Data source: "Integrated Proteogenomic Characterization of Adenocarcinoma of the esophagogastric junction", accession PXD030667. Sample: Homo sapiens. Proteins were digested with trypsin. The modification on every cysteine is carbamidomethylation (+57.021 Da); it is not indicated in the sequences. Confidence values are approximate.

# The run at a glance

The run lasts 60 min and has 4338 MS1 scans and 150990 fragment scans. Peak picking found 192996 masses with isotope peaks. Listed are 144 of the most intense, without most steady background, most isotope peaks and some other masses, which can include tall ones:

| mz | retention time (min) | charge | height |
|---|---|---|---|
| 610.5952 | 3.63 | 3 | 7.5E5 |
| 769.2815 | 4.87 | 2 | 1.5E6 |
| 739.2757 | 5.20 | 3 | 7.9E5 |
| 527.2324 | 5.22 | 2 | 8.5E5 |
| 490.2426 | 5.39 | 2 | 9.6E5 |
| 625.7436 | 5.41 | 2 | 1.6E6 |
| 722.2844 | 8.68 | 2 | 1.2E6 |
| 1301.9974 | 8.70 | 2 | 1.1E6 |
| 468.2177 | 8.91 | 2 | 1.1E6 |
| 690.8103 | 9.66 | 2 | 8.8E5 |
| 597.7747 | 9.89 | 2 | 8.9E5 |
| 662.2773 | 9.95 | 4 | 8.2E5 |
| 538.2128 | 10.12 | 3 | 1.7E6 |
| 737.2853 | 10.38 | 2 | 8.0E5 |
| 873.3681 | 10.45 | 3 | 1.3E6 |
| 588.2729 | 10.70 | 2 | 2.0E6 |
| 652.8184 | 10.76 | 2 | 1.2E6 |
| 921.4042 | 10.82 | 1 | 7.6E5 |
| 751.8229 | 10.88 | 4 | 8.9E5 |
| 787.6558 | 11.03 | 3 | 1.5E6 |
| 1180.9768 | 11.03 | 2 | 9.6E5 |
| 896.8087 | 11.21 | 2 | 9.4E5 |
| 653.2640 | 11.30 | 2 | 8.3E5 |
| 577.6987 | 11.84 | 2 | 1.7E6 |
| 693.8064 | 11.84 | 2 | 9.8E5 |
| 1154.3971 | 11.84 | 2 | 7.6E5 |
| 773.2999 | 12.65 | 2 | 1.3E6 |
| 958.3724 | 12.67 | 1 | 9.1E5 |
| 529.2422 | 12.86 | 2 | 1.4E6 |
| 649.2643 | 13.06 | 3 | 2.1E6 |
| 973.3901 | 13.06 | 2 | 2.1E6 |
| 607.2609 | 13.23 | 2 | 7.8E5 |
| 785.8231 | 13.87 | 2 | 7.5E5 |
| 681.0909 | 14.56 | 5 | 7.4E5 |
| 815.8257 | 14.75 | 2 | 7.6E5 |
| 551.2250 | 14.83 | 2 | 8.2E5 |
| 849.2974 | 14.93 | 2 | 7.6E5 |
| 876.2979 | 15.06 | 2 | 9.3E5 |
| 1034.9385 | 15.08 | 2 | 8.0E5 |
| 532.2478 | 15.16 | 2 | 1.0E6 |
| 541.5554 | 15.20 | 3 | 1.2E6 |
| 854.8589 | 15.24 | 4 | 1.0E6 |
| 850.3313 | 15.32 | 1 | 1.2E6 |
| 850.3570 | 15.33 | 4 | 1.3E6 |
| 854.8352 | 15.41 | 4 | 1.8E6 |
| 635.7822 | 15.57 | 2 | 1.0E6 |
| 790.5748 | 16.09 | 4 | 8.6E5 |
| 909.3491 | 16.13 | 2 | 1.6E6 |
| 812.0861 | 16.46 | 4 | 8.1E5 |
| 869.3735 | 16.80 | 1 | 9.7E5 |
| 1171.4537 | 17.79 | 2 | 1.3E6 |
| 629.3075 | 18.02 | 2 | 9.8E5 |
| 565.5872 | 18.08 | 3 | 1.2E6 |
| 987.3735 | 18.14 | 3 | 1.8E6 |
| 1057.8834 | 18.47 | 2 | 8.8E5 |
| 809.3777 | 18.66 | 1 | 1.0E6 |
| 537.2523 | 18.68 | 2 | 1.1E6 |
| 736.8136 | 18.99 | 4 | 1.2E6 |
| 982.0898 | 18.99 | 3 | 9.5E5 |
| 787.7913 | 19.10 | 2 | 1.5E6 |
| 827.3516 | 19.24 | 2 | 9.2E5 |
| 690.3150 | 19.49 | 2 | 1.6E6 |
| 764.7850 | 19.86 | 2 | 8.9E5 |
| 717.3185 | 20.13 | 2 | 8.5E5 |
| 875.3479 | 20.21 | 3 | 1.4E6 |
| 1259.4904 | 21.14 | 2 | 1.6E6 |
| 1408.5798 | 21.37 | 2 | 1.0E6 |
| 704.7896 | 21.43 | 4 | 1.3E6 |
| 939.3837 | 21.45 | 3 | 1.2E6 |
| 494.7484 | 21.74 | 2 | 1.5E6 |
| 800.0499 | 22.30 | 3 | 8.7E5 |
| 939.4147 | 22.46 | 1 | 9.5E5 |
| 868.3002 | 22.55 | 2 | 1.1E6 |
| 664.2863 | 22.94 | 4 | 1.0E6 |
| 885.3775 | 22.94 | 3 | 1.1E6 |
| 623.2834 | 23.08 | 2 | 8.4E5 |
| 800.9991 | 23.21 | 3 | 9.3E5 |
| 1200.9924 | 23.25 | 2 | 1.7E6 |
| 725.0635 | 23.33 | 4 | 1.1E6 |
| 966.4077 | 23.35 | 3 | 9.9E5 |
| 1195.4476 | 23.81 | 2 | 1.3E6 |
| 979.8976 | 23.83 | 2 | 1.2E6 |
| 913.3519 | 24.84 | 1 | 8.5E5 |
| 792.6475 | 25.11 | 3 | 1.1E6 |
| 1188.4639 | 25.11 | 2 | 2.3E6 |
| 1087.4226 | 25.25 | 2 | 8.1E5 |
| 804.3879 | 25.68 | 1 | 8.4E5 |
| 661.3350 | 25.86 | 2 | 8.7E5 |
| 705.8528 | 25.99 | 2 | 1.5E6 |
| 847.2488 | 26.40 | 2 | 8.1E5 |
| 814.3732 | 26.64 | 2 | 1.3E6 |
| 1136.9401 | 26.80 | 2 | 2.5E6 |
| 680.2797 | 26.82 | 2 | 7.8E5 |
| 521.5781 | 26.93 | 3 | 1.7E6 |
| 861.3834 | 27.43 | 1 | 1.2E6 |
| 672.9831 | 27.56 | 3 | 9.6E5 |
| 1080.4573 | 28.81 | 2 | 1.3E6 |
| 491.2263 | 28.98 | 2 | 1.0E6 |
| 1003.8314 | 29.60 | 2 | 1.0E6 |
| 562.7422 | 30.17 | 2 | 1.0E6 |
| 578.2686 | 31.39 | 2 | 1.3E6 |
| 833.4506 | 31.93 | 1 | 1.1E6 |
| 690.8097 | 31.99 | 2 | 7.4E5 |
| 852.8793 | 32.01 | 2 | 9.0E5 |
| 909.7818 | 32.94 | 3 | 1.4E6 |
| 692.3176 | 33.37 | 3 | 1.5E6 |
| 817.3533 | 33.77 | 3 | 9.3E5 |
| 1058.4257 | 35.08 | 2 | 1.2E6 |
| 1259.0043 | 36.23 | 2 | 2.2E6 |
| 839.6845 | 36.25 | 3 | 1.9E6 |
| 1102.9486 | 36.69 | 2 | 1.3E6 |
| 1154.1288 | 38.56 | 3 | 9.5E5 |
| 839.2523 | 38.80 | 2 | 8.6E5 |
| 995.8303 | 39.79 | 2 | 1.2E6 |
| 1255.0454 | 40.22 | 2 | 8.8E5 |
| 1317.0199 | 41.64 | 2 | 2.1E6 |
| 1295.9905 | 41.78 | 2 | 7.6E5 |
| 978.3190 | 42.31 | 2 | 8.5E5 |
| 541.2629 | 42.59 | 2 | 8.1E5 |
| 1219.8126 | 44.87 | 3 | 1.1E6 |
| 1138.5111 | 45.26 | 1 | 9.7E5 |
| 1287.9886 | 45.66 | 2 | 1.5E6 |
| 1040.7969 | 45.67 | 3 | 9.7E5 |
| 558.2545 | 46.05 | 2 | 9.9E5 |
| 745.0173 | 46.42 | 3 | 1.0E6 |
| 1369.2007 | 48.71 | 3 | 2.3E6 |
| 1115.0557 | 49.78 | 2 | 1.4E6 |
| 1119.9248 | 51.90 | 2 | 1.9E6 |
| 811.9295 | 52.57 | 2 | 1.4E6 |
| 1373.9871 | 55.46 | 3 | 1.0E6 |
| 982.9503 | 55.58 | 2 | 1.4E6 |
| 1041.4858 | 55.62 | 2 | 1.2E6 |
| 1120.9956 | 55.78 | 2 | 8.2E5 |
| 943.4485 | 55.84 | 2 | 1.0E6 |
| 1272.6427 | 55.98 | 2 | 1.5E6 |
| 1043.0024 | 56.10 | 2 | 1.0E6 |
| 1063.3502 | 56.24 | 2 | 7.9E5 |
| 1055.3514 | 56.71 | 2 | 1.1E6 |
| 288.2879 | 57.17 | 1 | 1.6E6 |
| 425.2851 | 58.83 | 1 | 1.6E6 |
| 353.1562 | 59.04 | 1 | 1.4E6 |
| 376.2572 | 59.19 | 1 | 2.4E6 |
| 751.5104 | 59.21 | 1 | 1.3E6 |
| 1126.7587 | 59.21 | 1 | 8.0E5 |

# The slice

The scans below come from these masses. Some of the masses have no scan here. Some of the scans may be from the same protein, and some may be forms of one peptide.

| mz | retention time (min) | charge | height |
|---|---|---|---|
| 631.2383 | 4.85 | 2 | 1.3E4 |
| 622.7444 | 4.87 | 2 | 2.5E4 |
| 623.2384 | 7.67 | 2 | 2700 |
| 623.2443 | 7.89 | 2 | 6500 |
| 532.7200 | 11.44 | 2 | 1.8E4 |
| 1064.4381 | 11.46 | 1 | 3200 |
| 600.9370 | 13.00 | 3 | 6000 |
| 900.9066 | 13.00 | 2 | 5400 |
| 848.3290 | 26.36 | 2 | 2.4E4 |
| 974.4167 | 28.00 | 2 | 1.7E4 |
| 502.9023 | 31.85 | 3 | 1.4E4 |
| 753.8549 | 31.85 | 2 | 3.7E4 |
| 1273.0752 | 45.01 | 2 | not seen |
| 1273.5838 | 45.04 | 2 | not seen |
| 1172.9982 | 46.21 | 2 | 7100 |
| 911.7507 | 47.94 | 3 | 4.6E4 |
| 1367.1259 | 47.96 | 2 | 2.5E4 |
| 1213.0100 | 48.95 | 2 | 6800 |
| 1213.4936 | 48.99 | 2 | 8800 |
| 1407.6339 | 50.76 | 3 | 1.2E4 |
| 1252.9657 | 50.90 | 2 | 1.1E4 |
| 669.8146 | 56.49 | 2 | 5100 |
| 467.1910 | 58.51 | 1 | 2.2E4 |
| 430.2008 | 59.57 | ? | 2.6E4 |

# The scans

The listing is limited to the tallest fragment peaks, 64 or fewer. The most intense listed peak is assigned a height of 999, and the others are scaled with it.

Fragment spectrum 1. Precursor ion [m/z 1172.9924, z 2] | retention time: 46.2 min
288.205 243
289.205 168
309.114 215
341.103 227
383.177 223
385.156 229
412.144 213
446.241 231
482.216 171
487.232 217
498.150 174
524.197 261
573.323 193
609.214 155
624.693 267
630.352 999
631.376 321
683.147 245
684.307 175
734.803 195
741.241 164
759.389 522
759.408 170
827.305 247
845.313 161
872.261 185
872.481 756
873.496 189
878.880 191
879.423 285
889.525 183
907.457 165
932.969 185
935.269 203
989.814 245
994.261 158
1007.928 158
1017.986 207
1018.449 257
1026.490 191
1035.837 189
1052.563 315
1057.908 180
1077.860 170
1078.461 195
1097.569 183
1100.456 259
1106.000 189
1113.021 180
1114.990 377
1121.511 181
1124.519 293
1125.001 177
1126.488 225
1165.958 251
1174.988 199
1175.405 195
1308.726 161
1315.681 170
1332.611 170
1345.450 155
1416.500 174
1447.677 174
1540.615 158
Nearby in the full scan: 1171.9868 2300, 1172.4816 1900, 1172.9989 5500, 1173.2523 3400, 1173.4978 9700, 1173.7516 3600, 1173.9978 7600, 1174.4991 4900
What each peak is:
  288.205 y2
  630.352 y6
  759.408 y7
  872.481 y8
  1315.681 y12
  1345.450 b12
  845.313 b8-98
Interpretation: ELDDSSS[Phospho]ESSDLQLEGPSTLR (30%) or ELDDSSSES[Phospho]SDLQLEGPSTLR (20%) or ELDDSS[Phospho]SESSDLQLEGPSTLR (15%) or ELDDS[Phospho]SSESSDLQLEGPSTLR (15%)
Too few site-determining ions to place the modification firmly.

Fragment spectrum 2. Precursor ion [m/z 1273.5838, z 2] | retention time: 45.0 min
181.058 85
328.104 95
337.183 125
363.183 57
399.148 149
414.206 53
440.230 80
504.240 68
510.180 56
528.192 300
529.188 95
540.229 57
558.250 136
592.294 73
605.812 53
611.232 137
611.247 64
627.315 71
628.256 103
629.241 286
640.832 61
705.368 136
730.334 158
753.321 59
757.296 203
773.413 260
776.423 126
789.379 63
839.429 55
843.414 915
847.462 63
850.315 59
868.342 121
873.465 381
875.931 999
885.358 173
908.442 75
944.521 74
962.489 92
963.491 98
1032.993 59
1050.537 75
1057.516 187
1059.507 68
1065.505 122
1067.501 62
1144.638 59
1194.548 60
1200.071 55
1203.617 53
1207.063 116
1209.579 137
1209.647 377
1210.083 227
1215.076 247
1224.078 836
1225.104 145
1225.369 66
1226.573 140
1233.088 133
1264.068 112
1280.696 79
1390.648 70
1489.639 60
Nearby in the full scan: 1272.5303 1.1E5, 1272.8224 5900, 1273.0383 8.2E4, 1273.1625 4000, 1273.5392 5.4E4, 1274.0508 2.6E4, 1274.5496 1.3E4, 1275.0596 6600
What each peak is:
  504.240 y4
  730.334 y6
  843.414 y7
  1057.516 y9
  875.931 y15^2
  1390.648 b14-98
  1224.078 precursor-98^2
  1264.068 precursor-18^2
Interpretation: ASPEAAST[Phospho]PRDPIDVDLPEEAER isolated at M+1 (45%) or AS[Phospho]PEAASTPRDPIDVDLPEEAER isolated at M+1 (35%) or ASPEAAS[Phospho]TPRDPIDVDLPEEAER isolated at M+1 (5%)
Too few site-determining ions to place the modification firmly.

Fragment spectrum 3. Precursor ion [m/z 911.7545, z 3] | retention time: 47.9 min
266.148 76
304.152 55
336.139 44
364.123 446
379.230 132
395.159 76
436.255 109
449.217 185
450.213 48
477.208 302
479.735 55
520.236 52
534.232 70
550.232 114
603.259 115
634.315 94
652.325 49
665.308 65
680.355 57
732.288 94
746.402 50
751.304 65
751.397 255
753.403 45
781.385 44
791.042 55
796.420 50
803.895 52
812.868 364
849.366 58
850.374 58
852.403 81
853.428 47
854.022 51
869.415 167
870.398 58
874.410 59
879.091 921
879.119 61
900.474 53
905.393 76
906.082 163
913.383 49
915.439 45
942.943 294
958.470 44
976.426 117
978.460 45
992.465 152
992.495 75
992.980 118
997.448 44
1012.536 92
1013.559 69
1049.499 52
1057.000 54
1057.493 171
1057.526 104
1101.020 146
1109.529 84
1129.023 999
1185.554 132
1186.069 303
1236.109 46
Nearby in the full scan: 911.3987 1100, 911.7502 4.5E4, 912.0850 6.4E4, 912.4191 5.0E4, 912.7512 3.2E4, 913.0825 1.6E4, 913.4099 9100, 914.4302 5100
What each peak is:
  905.393 y9
  976.426 y10
  812.868 y16^2
  869.415 y17^2
  942.943 y18^2
  992.465 y19^2
  1057.000 y20^2
  1129.023 y22^2
  1185.554 y23^2
  364.123 b3
  477.208 b4
  534.232 b5
  849.366 b8
  1109.529 b10
  958.470 b18^2
  1057.493 y11-18
  266.148 b3-98
  379.230 b4-98
  436.255 b5-98
  603.259 b6-18
  652.325 b7-98
  732.288 b7-18
  751.397 b8-98
  870.398 b16-18^2
  978.460 b19-17^2
  449.217 a4
  879.091 precursor-98^3
  906.082 precursor-17^3
  550.232 internal PNSNH
  850.374 b8+i
Interpretation: S[Phospho]PVIGSEVFLPNSNHVASGAGEAEER (90%)

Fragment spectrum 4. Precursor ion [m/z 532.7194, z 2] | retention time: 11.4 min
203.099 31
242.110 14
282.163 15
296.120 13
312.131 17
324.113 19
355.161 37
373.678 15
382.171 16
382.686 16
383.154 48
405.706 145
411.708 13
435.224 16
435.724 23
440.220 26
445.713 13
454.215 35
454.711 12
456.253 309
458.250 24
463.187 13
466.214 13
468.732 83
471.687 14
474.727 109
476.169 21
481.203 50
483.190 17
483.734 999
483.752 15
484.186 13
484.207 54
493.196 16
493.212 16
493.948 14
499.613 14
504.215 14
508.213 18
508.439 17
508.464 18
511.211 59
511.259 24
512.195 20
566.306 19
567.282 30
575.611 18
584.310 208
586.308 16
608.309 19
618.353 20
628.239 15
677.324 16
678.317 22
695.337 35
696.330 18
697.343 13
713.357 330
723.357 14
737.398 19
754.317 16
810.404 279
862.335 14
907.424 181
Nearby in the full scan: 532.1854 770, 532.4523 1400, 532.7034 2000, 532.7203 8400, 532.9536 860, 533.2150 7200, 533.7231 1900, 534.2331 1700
What each peak is:
  203.099 y2
  456.253 y4
  584.310 y5
  713.357 y6
  810.404 y7
  405.706 y7^2
  862.335 b7
  566.306 y5-18
  567.282 y5-17
  695.337 y6-18
  696.330 y6-17
  440.220 y8-98^2
  383.154 b4-98
  511.211 b5-98
  382.686 b7-98^2
  471.687 b8-17^2
  483.734 precursor-98^2
  355.161 internal PEQ
  511.259 internal EQPR
  608.309 internal PEQPR
Interpretation: SS[Phospho]PEQPRPS (90%) or S[Phospho]SPEQPRPS (5%)
Too few site-determining ions to place the modification firmly.

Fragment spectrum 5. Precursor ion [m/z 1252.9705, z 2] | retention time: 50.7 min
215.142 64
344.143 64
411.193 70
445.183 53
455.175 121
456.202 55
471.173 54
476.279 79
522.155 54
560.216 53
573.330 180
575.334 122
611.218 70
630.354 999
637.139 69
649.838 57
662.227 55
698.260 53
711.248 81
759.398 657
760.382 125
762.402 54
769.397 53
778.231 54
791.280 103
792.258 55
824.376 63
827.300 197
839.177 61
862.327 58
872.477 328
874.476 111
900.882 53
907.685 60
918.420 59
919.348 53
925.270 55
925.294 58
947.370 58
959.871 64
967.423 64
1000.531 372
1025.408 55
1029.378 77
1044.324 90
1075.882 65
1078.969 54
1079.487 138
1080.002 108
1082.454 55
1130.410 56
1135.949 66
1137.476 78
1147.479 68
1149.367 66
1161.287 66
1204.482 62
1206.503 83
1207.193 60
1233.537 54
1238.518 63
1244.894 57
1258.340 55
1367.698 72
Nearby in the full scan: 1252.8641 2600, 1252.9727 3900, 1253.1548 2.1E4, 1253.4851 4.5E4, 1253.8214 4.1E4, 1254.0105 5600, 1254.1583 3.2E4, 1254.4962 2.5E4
What each peak is:
  476.279 y4
  573.330 y5
  630.354 y6
  759.398 y7
  872.477 y8
  1000.531 y9
  560.216 b5
  1025.408 y18-98^2
  455.175 b4-18
  925.270 b8-98
  344.143 internal LDD
Interpretation: ELDDSS[Phospho]S[Phospho]ESS[Phospho]DLQLEGPSTLR (30%) or ELDDSS[Phospho]S[Phospho]ES[Phospho]SDLQLEGPSTLR (15%) or ELDDSS[Phospho]SES[Phospho]S[Phospho]DLQLEGPSTLR (15%) or ELDDSSS[Phospho]ES[Phospho]S[Phospho]DLQLEGPSTLR (15%)
Too few site-determining ions to place the modification firmly.

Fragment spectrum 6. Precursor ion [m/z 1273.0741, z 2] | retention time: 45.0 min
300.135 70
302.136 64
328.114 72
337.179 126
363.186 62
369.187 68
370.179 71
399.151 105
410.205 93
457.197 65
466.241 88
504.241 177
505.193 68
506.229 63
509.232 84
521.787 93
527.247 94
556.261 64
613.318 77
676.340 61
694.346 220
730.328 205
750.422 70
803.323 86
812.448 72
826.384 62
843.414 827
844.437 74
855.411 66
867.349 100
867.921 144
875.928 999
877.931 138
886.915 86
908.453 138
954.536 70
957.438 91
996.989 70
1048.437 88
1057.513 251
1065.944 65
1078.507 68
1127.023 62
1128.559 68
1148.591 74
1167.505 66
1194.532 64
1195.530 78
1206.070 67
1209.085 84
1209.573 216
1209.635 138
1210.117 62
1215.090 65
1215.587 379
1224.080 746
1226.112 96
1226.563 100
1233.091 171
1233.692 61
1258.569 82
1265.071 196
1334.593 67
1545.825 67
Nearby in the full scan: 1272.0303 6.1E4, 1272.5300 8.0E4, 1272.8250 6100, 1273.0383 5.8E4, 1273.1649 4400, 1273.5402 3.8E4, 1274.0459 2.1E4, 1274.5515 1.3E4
What each peak is:
  504.241 y4
  730.328 y6
  843.414 y7
  1057.513 y9
  875.928 y15^2
  527.247 b6
  1048.437 b10
  826.384 y7-17
  957.438 y16-18^2
  509.232 b6-18
  1224.080 precursor-98^2
  369.187 internal PRD
  466.241 internal PRDP
  694.346 internal PRDPID
Interpretation: ASPEAAST[Phospho]PRDPIDVDLPEEAER (70%) or AS[Phospho]PEAASTPRDPIDVDLPEEAER (10%) or ASPEAAS[Phospho]TPRDPIDVDLPEEAER (5%)
Too few site-determining ions to place the modification firmly.

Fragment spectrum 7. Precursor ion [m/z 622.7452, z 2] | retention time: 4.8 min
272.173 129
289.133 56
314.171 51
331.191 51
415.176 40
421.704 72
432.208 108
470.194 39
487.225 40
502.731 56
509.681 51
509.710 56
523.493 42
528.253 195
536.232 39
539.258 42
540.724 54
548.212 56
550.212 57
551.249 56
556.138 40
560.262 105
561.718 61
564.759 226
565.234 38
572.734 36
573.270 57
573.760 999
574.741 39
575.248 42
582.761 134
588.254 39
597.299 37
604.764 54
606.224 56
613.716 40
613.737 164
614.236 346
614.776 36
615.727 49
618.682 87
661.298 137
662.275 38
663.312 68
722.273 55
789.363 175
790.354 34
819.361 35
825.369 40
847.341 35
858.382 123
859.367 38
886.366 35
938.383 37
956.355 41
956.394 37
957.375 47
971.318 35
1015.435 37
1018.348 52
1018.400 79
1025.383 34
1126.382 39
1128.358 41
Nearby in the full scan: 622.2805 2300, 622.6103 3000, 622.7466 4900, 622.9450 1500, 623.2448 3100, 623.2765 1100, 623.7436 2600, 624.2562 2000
What each peak is:
  272.173 y2
  432.208 y3
  560.262 y4
  661.298 y5
  789.363 y6
  956.355 y7
  289.133 b2
  415.176 y3-17
  858.382 y7-98
  1018.400 y8-98
  509.710 y8-98^2
  573.760 precursor-98^2
  613.737 precursor-18^2
  614.236 precursor-17^2
Interpretation: KCS[Phospho]QTQCPR (99%)

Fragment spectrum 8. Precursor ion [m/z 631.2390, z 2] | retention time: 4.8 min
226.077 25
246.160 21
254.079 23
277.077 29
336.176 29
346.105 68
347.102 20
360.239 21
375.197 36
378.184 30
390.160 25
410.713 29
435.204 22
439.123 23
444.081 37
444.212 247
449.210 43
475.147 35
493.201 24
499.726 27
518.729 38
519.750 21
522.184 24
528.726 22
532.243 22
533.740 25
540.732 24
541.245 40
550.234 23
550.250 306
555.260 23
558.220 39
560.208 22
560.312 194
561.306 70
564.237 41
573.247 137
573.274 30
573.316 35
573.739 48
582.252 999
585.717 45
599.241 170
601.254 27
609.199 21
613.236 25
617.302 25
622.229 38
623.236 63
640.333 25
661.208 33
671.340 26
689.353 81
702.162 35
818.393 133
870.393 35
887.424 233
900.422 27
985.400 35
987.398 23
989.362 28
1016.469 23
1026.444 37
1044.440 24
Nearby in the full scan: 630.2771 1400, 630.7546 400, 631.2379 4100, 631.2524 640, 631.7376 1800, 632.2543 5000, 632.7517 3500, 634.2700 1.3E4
What each peak is:
  375.197 y3
  560.312 y5
  689.353 y6
  818.393 y7
  985.400 y8
  493.201 y8^2
  444.081 b3
  702.162 b5
  671.340 y6-18
  336.176 y6-18^2
  887.424 y8-98
  444.212 y8-98^2
  1016.469 y9-98
  346.105 b3-98
  475.147 b4-98
  661.208 b6-98
  582.252 precursor-98^2
  599.241 precursor-64^2
  622.229 precursor-18^2
Interpretation: M[Oxidation]ES[Phospho]EEGKEAR (99%)

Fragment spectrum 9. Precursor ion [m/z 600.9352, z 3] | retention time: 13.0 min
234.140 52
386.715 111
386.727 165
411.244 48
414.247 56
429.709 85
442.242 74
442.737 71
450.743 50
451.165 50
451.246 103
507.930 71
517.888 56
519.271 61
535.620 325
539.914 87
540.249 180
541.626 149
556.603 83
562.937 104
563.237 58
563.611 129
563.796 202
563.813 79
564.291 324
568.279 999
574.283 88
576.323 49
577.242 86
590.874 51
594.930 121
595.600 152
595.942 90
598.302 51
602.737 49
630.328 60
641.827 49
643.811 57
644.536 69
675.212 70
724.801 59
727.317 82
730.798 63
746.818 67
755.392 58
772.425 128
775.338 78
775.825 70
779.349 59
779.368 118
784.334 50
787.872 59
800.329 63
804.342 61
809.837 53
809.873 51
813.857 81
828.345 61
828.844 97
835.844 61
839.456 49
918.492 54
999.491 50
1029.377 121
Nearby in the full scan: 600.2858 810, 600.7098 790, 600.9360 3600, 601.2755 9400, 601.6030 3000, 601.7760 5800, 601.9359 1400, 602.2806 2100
What each peak is:
  519.271 y5
  772.425 y7
  386.715 y7^2
  450.743 y8^2
  563.796 y10^2
  730.798 y12^2
  451.165 b7^2
  1029.377 b8
  784.334 b13^2
  755.392 y7-17
  442.242 y8-17^2
  598.302 y11-98^2
  800.329 y13-17^2
  835.844 y14-17^2
  577.242 b5-98
  724.801 b12-18^2
  775.338 b13-18^2
  775.825 b13-17^2
  568.279 precursor-98^3
  594.930 precursor-18^3
Interpretation: LARS[Phospho]S[Phospho]PEQPRPSTSK (99%)

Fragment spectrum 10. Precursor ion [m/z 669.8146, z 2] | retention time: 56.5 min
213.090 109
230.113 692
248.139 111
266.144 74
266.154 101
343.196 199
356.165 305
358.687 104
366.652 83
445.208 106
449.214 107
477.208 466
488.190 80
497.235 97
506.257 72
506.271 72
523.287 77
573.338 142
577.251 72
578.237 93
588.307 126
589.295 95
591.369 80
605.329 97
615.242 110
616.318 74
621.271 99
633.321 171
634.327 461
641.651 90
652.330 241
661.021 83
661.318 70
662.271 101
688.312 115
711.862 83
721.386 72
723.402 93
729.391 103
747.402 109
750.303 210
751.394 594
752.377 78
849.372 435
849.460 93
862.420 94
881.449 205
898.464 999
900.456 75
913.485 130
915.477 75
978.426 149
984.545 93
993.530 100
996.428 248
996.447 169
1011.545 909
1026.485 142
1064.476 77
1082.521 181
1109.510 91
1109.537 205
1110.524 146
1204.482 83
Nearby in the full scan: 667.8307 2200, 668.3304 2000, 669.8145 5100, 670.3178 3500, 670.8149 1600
Against scan 3, this peptide measures about 1394.63 Da lighter. The peaks in common include scan 3's b4, b8 and b10.
What each peak is:
  230.113 y2
  343.196 y3
  862.420 y8
  477.208 b4
  621.271 b6
  750.303 b7
  849.372 b8
  996.447 b9
  1109.537 b10
  213.090 y2-17
  523.287 b6-98
  652.330 b7-98
  751.394 b8-98
  898.464 b9-98
  978.426 b9-18
  1011.545 b10-98
  449.214 a4
Interpretation: S[Phospho]PVIGSEVFLPN (98%)

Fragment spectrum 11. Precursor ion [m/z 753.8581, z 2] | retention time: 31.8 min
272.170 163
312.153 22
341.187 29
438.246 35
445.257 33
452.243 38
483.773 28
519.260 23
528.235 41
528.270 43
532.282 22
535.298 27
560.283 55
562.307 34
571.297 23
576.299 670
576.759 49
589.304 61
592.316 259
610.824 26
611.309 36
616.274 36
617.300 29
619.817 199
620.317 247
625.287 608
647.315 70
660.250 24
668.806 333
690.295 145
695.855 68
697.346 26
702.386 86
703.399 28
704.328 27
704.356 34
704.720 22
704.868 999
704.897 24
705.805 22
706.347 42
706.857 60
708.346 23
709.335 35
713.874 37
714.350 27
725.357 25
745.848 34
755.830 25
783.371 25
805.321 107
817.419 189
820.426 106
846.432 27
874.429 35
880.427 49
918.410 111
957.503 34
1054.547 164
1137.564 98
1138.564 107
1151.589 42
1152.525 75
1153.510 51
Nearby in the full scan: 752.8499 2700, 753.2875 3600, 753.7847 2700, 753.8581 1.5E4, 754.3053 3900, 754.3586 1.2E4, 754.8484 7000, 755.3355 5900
What each peak is:
  272.170 y2
  690.295 y6
  805.321 y7
  918.410 y8
  528.235 y9^2
  1152.525 y10
  576.759 y10^2
  625.287 y11^2
  668.806 y12^2
  452.243 b5
  589.304 b6
  702.386 b7
  817.419 b8
  874.429 b9
  341.187 y3-98
  438.246 y4-98
  535.298 y5-98
  592.316 y6-98
  820.426 y8-98
  957.503 y9-98
  1054.547 y10-98
  1151.589 y11-98
  576.299 y11-98^2
  616.274 y11-18^2
  619.817 y12-98^2
  709.335 y13-18^2
  571.297 b6-18
  1137.564 b12-98
  704.868 precursor-98^2
  445.257 internal PPHL
  560.283 internal PPHLD
  617.300 internal PPHLDG
  620.317 y12-98^2+i
  1138.564 b12-98+i
Interpretation: AVSPPHLDGPPS[Phospho]PR (99%)

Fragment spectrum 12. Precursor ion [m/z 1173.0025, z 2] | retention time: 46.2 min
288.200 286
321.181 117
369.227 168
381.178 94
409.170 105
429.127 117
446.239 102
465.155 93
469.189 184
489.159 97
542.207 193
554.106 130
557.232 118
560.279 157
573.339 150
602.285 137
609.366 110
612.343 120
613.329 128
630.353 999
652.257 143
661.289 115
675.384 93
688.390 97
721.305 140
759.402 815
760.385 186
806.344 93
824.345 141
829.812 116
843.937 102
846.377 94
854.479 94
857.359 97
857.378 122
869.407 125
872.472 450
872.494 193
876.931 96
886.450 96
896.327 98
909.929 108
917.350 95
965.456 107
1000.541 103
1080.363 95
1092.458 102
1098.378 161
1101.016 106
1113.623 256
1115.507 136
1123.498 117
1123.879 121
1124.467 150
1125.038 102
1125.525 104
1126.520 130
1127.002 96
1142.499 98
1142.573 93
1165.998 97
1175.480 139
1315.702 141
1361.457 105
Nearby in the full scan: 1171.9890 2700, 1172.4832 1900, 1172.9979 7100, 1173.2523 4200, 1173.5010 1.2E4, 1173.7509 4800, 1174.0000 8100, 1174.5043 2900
What each peak is:
  288.200 y2
  573.339 y5
  630.353 y6
  759.402 y7
  872.494 y8
  1000.541 y9
  1113.623 y10
  1315.702 y12
  612.343 y6-18
  613.329 y6-17
  854.479 y8-18
  542.207 b5-18
Interpretation: ELDDSSSES[Phospho]SDLQLEGPSTLR (25%) or ELDDS[Phospho]SSESSDLQLEGPSTLR (25%) or ELDDSSS[Phospho]ESSDLQLEGPSTLR (20%) or ELDDSS[Phospho]SESSDLQLEGPSTLR (15%)
Too few site-determining ions to place the modification firmly.

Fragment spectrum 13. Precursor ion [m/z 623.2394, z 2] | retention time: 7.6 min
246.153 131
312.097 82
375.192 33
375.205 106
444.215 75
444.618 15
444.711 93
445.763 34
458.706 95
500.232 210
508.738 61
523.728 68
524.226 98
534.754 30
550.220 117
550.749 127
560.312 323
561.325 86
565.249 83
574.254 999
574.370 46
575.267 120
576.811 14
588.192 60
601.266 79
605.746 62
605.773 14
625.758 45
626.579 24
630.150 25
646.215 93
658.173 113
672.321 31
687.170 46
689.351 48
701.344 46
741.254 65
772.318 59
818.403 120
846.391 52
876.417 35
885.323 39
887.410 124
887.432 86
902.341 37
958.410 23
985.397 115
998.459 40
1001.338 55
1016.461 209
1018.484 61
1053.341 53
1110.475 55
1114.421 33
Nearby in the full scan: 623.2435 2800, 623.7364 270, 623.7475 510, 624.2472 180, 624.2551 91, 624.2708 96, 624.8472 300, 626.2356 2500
Against scan 8, this peptide measures about 16.00 Da lighter. The peaks in common include scan 8's y3, y5, y6, y7 and y8.
What each peak is:
  246.153 y2
  375.205 y3
  560.312 y5
  689.351 y6
  818.403 y7
  985.397 y8
  1114.421 y9
  672.321 y6-17
  887.432 y8-98
  444.215 y8-98^2
  1016.461 y9-98
  508.738 y9-98^2
  588.192 b5-98
  902.341 b8-98
  1053.341 b9-18
  574.254 precursor-98^2
Interpretation: MES[Phospho]EEGKEAR (99%)

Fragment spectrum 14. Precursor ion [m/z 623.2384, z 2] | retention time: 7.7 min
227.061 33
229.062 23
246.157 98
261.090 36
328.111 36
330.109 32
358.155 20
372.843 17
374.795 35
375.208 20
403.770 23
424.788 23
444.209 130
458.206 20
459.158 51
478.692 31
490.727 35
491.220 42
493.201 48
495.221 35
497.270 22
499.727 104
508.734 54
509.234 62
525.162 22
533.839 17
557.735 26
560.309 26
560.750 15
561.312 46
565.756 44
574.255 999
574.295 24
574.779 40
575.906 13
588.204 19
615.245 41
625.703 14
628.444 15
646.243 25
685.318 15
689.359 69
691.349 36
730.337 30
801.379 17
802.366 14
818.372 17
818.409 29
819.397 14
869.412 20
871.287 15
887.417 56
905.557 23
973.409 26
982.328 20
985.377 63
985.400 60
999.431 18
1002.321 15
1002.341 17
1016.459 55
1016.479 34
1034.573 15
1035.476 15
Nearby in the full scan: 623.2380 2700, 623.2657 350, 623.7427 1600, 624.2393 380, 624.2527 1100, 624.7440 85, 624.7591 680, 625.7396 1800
The same precursor as scan 13 and at about the same time. The peaks in common include scan 13's y2, y5, y6, y7 and y8.
What each peak is:
  246.157 y2
  560.309 y5
  689.359 y6
  818.409 y7
  985.400 y8
  493.201 y8^2
  557.735 y9^2
  261.090 b2
  871.287 b7
  801.379 y7-17
  887.417 y8-98
  444.209 y8-98^2
  1016.459 y9-98
  508.734 y9-98^2
  330.109 b3-98
  459.158 b4-98
  588.204 b5-98
  982.328 b8-18
  973.409 b9-98
  574.255 precursor-98^2
  509.234 y9-98^2+i
Interpretation: MES[Phospho]EEGKEAR (99%)

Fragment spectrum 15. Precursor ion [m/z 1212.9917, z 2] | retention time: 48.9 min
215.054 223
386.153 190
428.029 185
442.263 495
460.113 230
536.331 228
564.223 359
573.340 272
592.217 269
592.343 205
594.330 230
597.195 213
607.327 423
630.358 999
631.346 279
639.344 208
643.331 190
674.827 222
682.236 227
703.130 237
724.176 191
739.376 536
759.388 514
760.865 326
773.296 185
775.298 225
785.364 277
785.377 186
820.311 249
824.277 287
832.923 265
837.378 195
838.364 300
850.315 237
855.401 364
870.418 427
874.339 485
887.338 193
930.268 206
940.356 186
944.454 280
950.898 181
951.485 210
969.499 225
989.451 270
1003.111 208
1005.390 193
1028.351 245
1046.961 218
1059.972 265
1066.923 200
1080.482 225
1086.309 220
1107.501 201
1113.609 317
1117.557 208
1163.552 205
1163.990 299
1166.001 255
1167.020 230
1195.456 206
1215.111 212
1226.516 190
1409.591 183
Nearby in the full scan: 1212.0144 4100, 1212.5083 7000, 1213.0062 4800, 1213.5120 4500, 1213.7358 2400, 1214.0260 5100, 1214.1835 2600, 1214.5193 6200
What each peak is:
  573.340 y5
  630.358 y6
  759.388 y7
  1113.609 y10
  1163.990 precursor-98^2
Interpretation: ELDDS[Phospho]SSESS[Phospho]DLQLEGPSTLR (10%) or ELDDS[Phospho]SSES[Phospho]SDLQLEGPSTLR (10%) or ELDDSSS[Phospho]ESS[Phospho]DLQLEGPSTLR (10%) or ELDDSS[Phospho]SESS[Phospho]DLQLEGPSTLR (5%)
Too few site-determining ions to place the modification firmly.

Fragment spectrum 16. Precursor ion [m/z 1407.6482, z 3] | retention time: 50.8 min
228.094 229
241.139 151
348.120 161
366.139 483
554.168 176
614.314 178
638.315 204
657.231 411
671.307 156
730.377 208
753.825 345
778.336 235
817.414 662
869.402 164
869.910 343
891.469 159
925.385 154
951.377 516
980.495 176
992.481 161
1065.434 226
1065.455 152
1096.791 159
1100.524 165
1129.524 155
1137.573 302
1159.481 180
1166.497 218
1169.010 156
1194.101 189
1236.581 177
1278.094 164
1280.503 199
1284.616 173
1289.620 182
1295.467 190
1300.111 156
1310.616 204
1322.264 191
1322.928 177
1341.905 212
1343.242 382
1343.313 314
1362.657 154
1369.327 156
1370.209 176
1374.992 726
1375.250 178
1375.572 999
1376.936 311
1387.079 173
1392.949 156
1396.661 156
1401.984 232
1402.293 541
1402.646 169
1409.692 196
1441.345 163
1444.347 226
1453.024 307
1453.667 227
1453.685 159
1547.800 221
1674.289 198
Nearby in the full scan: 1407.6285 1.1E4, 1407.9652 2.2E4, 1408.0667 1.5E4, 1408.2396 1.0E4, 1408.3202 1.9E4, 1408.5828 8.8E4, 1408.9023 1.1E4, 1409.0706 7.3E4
What each peak is:
  869.402 y17^2
  992.481 y19^2
  1100.524 y21^2
  1674.289 y31^2
  817.414 b8
  1137.573 b12-98
  1374.992 precursor-98^3
  1401.984 precursor-17^3
Interpretation: AVSPPHLDGPPS[Phospho]PRS[Phospho]PVIGSEVFLPNSNHVASGAGEAEER (15%) or AVSPPHLDGPPS[Phospho]PRSPVIGSEVFLPNSNHVAS[Phospho]GAGEAEER (10%) or AVSPPHLDGPPS[Phospho]PRSPVIGS[Phospho]EVFLPNSNHVASGAGEAEER (5%) or AVSPPHLDGPPSPRS[Phospho]PVIGSEVFLPNSNHVAS[Phospho]GAGEAEER (5%)
Too few site-determining ions to place the modification firmly.

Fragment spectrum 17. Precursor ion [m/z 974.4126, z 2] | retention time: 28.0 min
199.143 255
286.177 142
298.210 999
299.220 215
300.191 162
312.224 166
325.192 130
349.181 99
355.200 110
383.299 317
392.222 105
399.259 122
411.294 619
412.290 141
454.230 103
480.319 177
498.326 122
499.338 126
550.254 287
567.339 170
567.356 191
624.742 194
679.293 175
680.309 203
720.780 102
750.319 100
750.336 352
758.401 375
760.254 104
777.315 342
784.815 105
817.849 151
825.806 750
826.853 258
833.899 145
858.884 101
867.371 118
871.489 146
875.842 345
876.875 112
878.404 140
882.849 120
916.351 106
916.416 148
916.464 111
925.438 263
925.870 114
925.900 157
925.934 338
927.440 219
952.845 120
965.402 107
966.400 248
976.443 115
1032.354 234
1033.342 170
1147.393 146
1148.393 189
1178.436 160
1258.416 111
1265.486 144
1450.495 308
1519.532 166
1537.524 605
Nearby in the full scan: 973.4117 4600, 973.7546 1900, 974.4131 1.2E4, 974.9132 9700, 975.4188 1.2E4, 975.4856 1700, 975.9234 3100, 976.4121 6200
What each peak is:
  349.181 y3
  550.254 y5
  679.293 y6
  750.336 y7
  1032.354 y9
  1147.393 y10
  1450.495 y13
  1537.524 y14
  825.806 y15^2
  199.143 b2
  298.210 b3
  411.294 b4
  498.326 b5
  916.464 b9
  1178.436 y11-98
  1258.416 y11-18
  1265.486 y12-98
  1519.532 y14-18
  760.254 y14-18^2
  916.351 y17-17^2
  480.319 b5-18
  567.356 b6-18
  383.299 a4
  965.402 precursor-18^2
  300.191 internal VIS
  312.224 internal VVI
  399.259 internal VVIS
  1148.393 y10+i
Interpretation: VVVISSSEDS[Phospho]DAENSSSR (99%)

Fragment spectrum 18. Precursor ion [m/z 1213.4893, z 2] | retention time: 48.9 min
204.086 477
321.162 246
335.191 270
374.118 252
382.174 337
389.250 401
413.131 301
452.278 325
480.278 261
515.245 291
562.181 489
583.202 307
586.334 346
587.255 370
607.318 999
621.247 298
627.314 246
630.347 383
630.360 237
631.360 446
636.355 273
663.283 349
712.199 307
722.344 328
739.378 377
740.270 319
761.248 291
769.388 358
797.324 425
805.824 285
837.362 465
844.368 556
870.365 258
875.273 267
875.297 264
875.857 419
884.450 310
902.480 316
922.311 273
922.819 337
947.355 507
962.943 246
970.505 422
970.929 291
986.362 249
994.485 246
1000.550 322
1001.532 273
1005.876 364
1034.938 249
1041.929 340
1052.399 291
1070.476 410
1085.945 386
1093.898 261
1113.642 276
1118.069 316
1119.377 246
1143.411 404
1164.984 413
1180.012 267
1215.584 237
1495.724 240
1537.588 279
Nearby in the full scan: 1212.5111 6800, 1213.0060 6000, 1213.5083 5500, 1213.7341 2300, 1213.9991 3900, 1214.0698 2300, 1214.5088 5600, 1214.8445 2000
What each peak is:
  389.250 y3
  630.360 y6
  1000.550 y9
  1113.642 y10
  631.360 y6+i
Interpretation: ELDDSSSES[Phospho]S[Phospho]DLQLEGPSTLR isolated at M+1 (10%) or ELDDSSS[Phospho]ESS[Phospho]DLQLEGPSTLR isolated at M+1 (5%) or ELDDS[Phospho]SSES[Phospho]SDLQLEGPSTLR isolated at M+1 (5%) or ELDDSSS[Phospho]ES[Phospho]SDLQLEGPSTLR isolated at M+1 (5%)
Too few site-determining ions to place the modification firmly.

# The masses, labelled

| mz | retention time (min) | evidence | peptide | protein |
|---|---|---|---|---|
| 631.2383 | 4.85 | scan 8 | M[Oxidation]ES[Phospho]EEGKEAR | PML |
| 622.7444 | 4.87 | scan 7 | KCS[Phospho]QTQCPR | PML |
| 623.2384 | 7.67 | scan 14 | MES[Phospho]EEGKEAR | PML |
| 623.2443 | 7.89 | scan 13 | MES[Phospho]EEGKEAR | PML |
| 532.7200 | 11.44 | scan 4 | SS[Phospho]PEQPRPS (site uncertain) | PML |
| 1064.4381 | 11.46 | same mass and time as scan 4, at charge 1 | SS[Phospho]PEQPRPS (site uncertain) | PML |
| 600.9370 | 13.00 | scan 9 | LARS[Phospho]S[Phospho]PEQPRPSTSK | PML |
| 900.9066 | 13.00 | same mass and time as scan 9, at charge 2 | LARS[Phospho]S[Phospho]PEQPRPSTSK | PML |
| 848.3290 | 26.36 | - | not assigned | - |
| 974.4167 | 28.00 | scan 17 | VVVISSSEDS[Phospho]DAENSSSR | PML |
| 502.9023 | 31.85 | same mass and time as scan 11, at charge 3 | AVSPPHLDGPPS[Phospho]PR | PML |
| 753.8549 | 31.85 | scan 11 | AVSPPHLDGPPS[Phospho]PR | PML |
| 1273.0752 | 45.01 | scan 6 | ASPEAAST[Phospho]PRDPIDVDLPEEAER (site uncertain) | PML |
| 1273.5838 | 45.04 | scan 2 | ASPEAAST[Phospho]PRDPIDVDLPEEAER isolated at M+1 (site uncertain) | PML |
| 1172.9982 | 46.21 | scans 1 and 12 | ELDDSSS[Phospho]ESSDLQLEGPSTLR (site uncertain) | PML |
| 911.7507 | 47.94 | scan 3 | S[Phospho]PVIGSEVFLPNSNHVASGAGEAEER | PML |
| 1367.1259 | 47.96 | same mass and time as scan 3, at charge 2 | S[Phospho]PVIGSEVFLPNSNHVASGAGEAEER | PML |
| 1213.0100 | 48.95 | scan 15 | ELDDS[Phospho]SSESS[Phospho]DLQLEGPSTLR (only a guess) | PML, if the peptide is right |
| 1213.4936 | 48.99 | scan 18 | ELDDSSSES[Phospho]S[Phospho]DLQLEGPSTLR isolated at M+1 (only a guess) | PML, if the peptide is right |
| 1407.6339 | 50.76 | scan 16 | AVSPPHLDGPPS[Phospho]PRS[Phospho]PVIGSEVFLPNSNHVASGAGEAEER (only a guess) | PML, if the peptide is right |
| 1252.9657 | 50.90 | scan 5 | ELDDSS[Phospho]S[Phospho]ESS[Phospho]DLQLEGPSTLR (only a guess) | PML, if the peptide is right |
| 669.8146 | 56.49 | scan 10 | S[Phospho]PVIGSEVFLPN | PML |
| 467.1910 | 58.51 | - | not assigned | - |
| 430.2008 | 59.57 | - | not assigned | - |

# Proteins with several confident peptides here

- Scans 1, 2, 3, 4, 6, 7, 8, 9, 10, 11, 12, 13, 14 and 17: 10 peptides of Protein PML (PML, P29590). These scans cover residues 402-424, 478-486 and 491-594 of its 882 residues. Scans 5, 15, 16 and 18 may belong here too.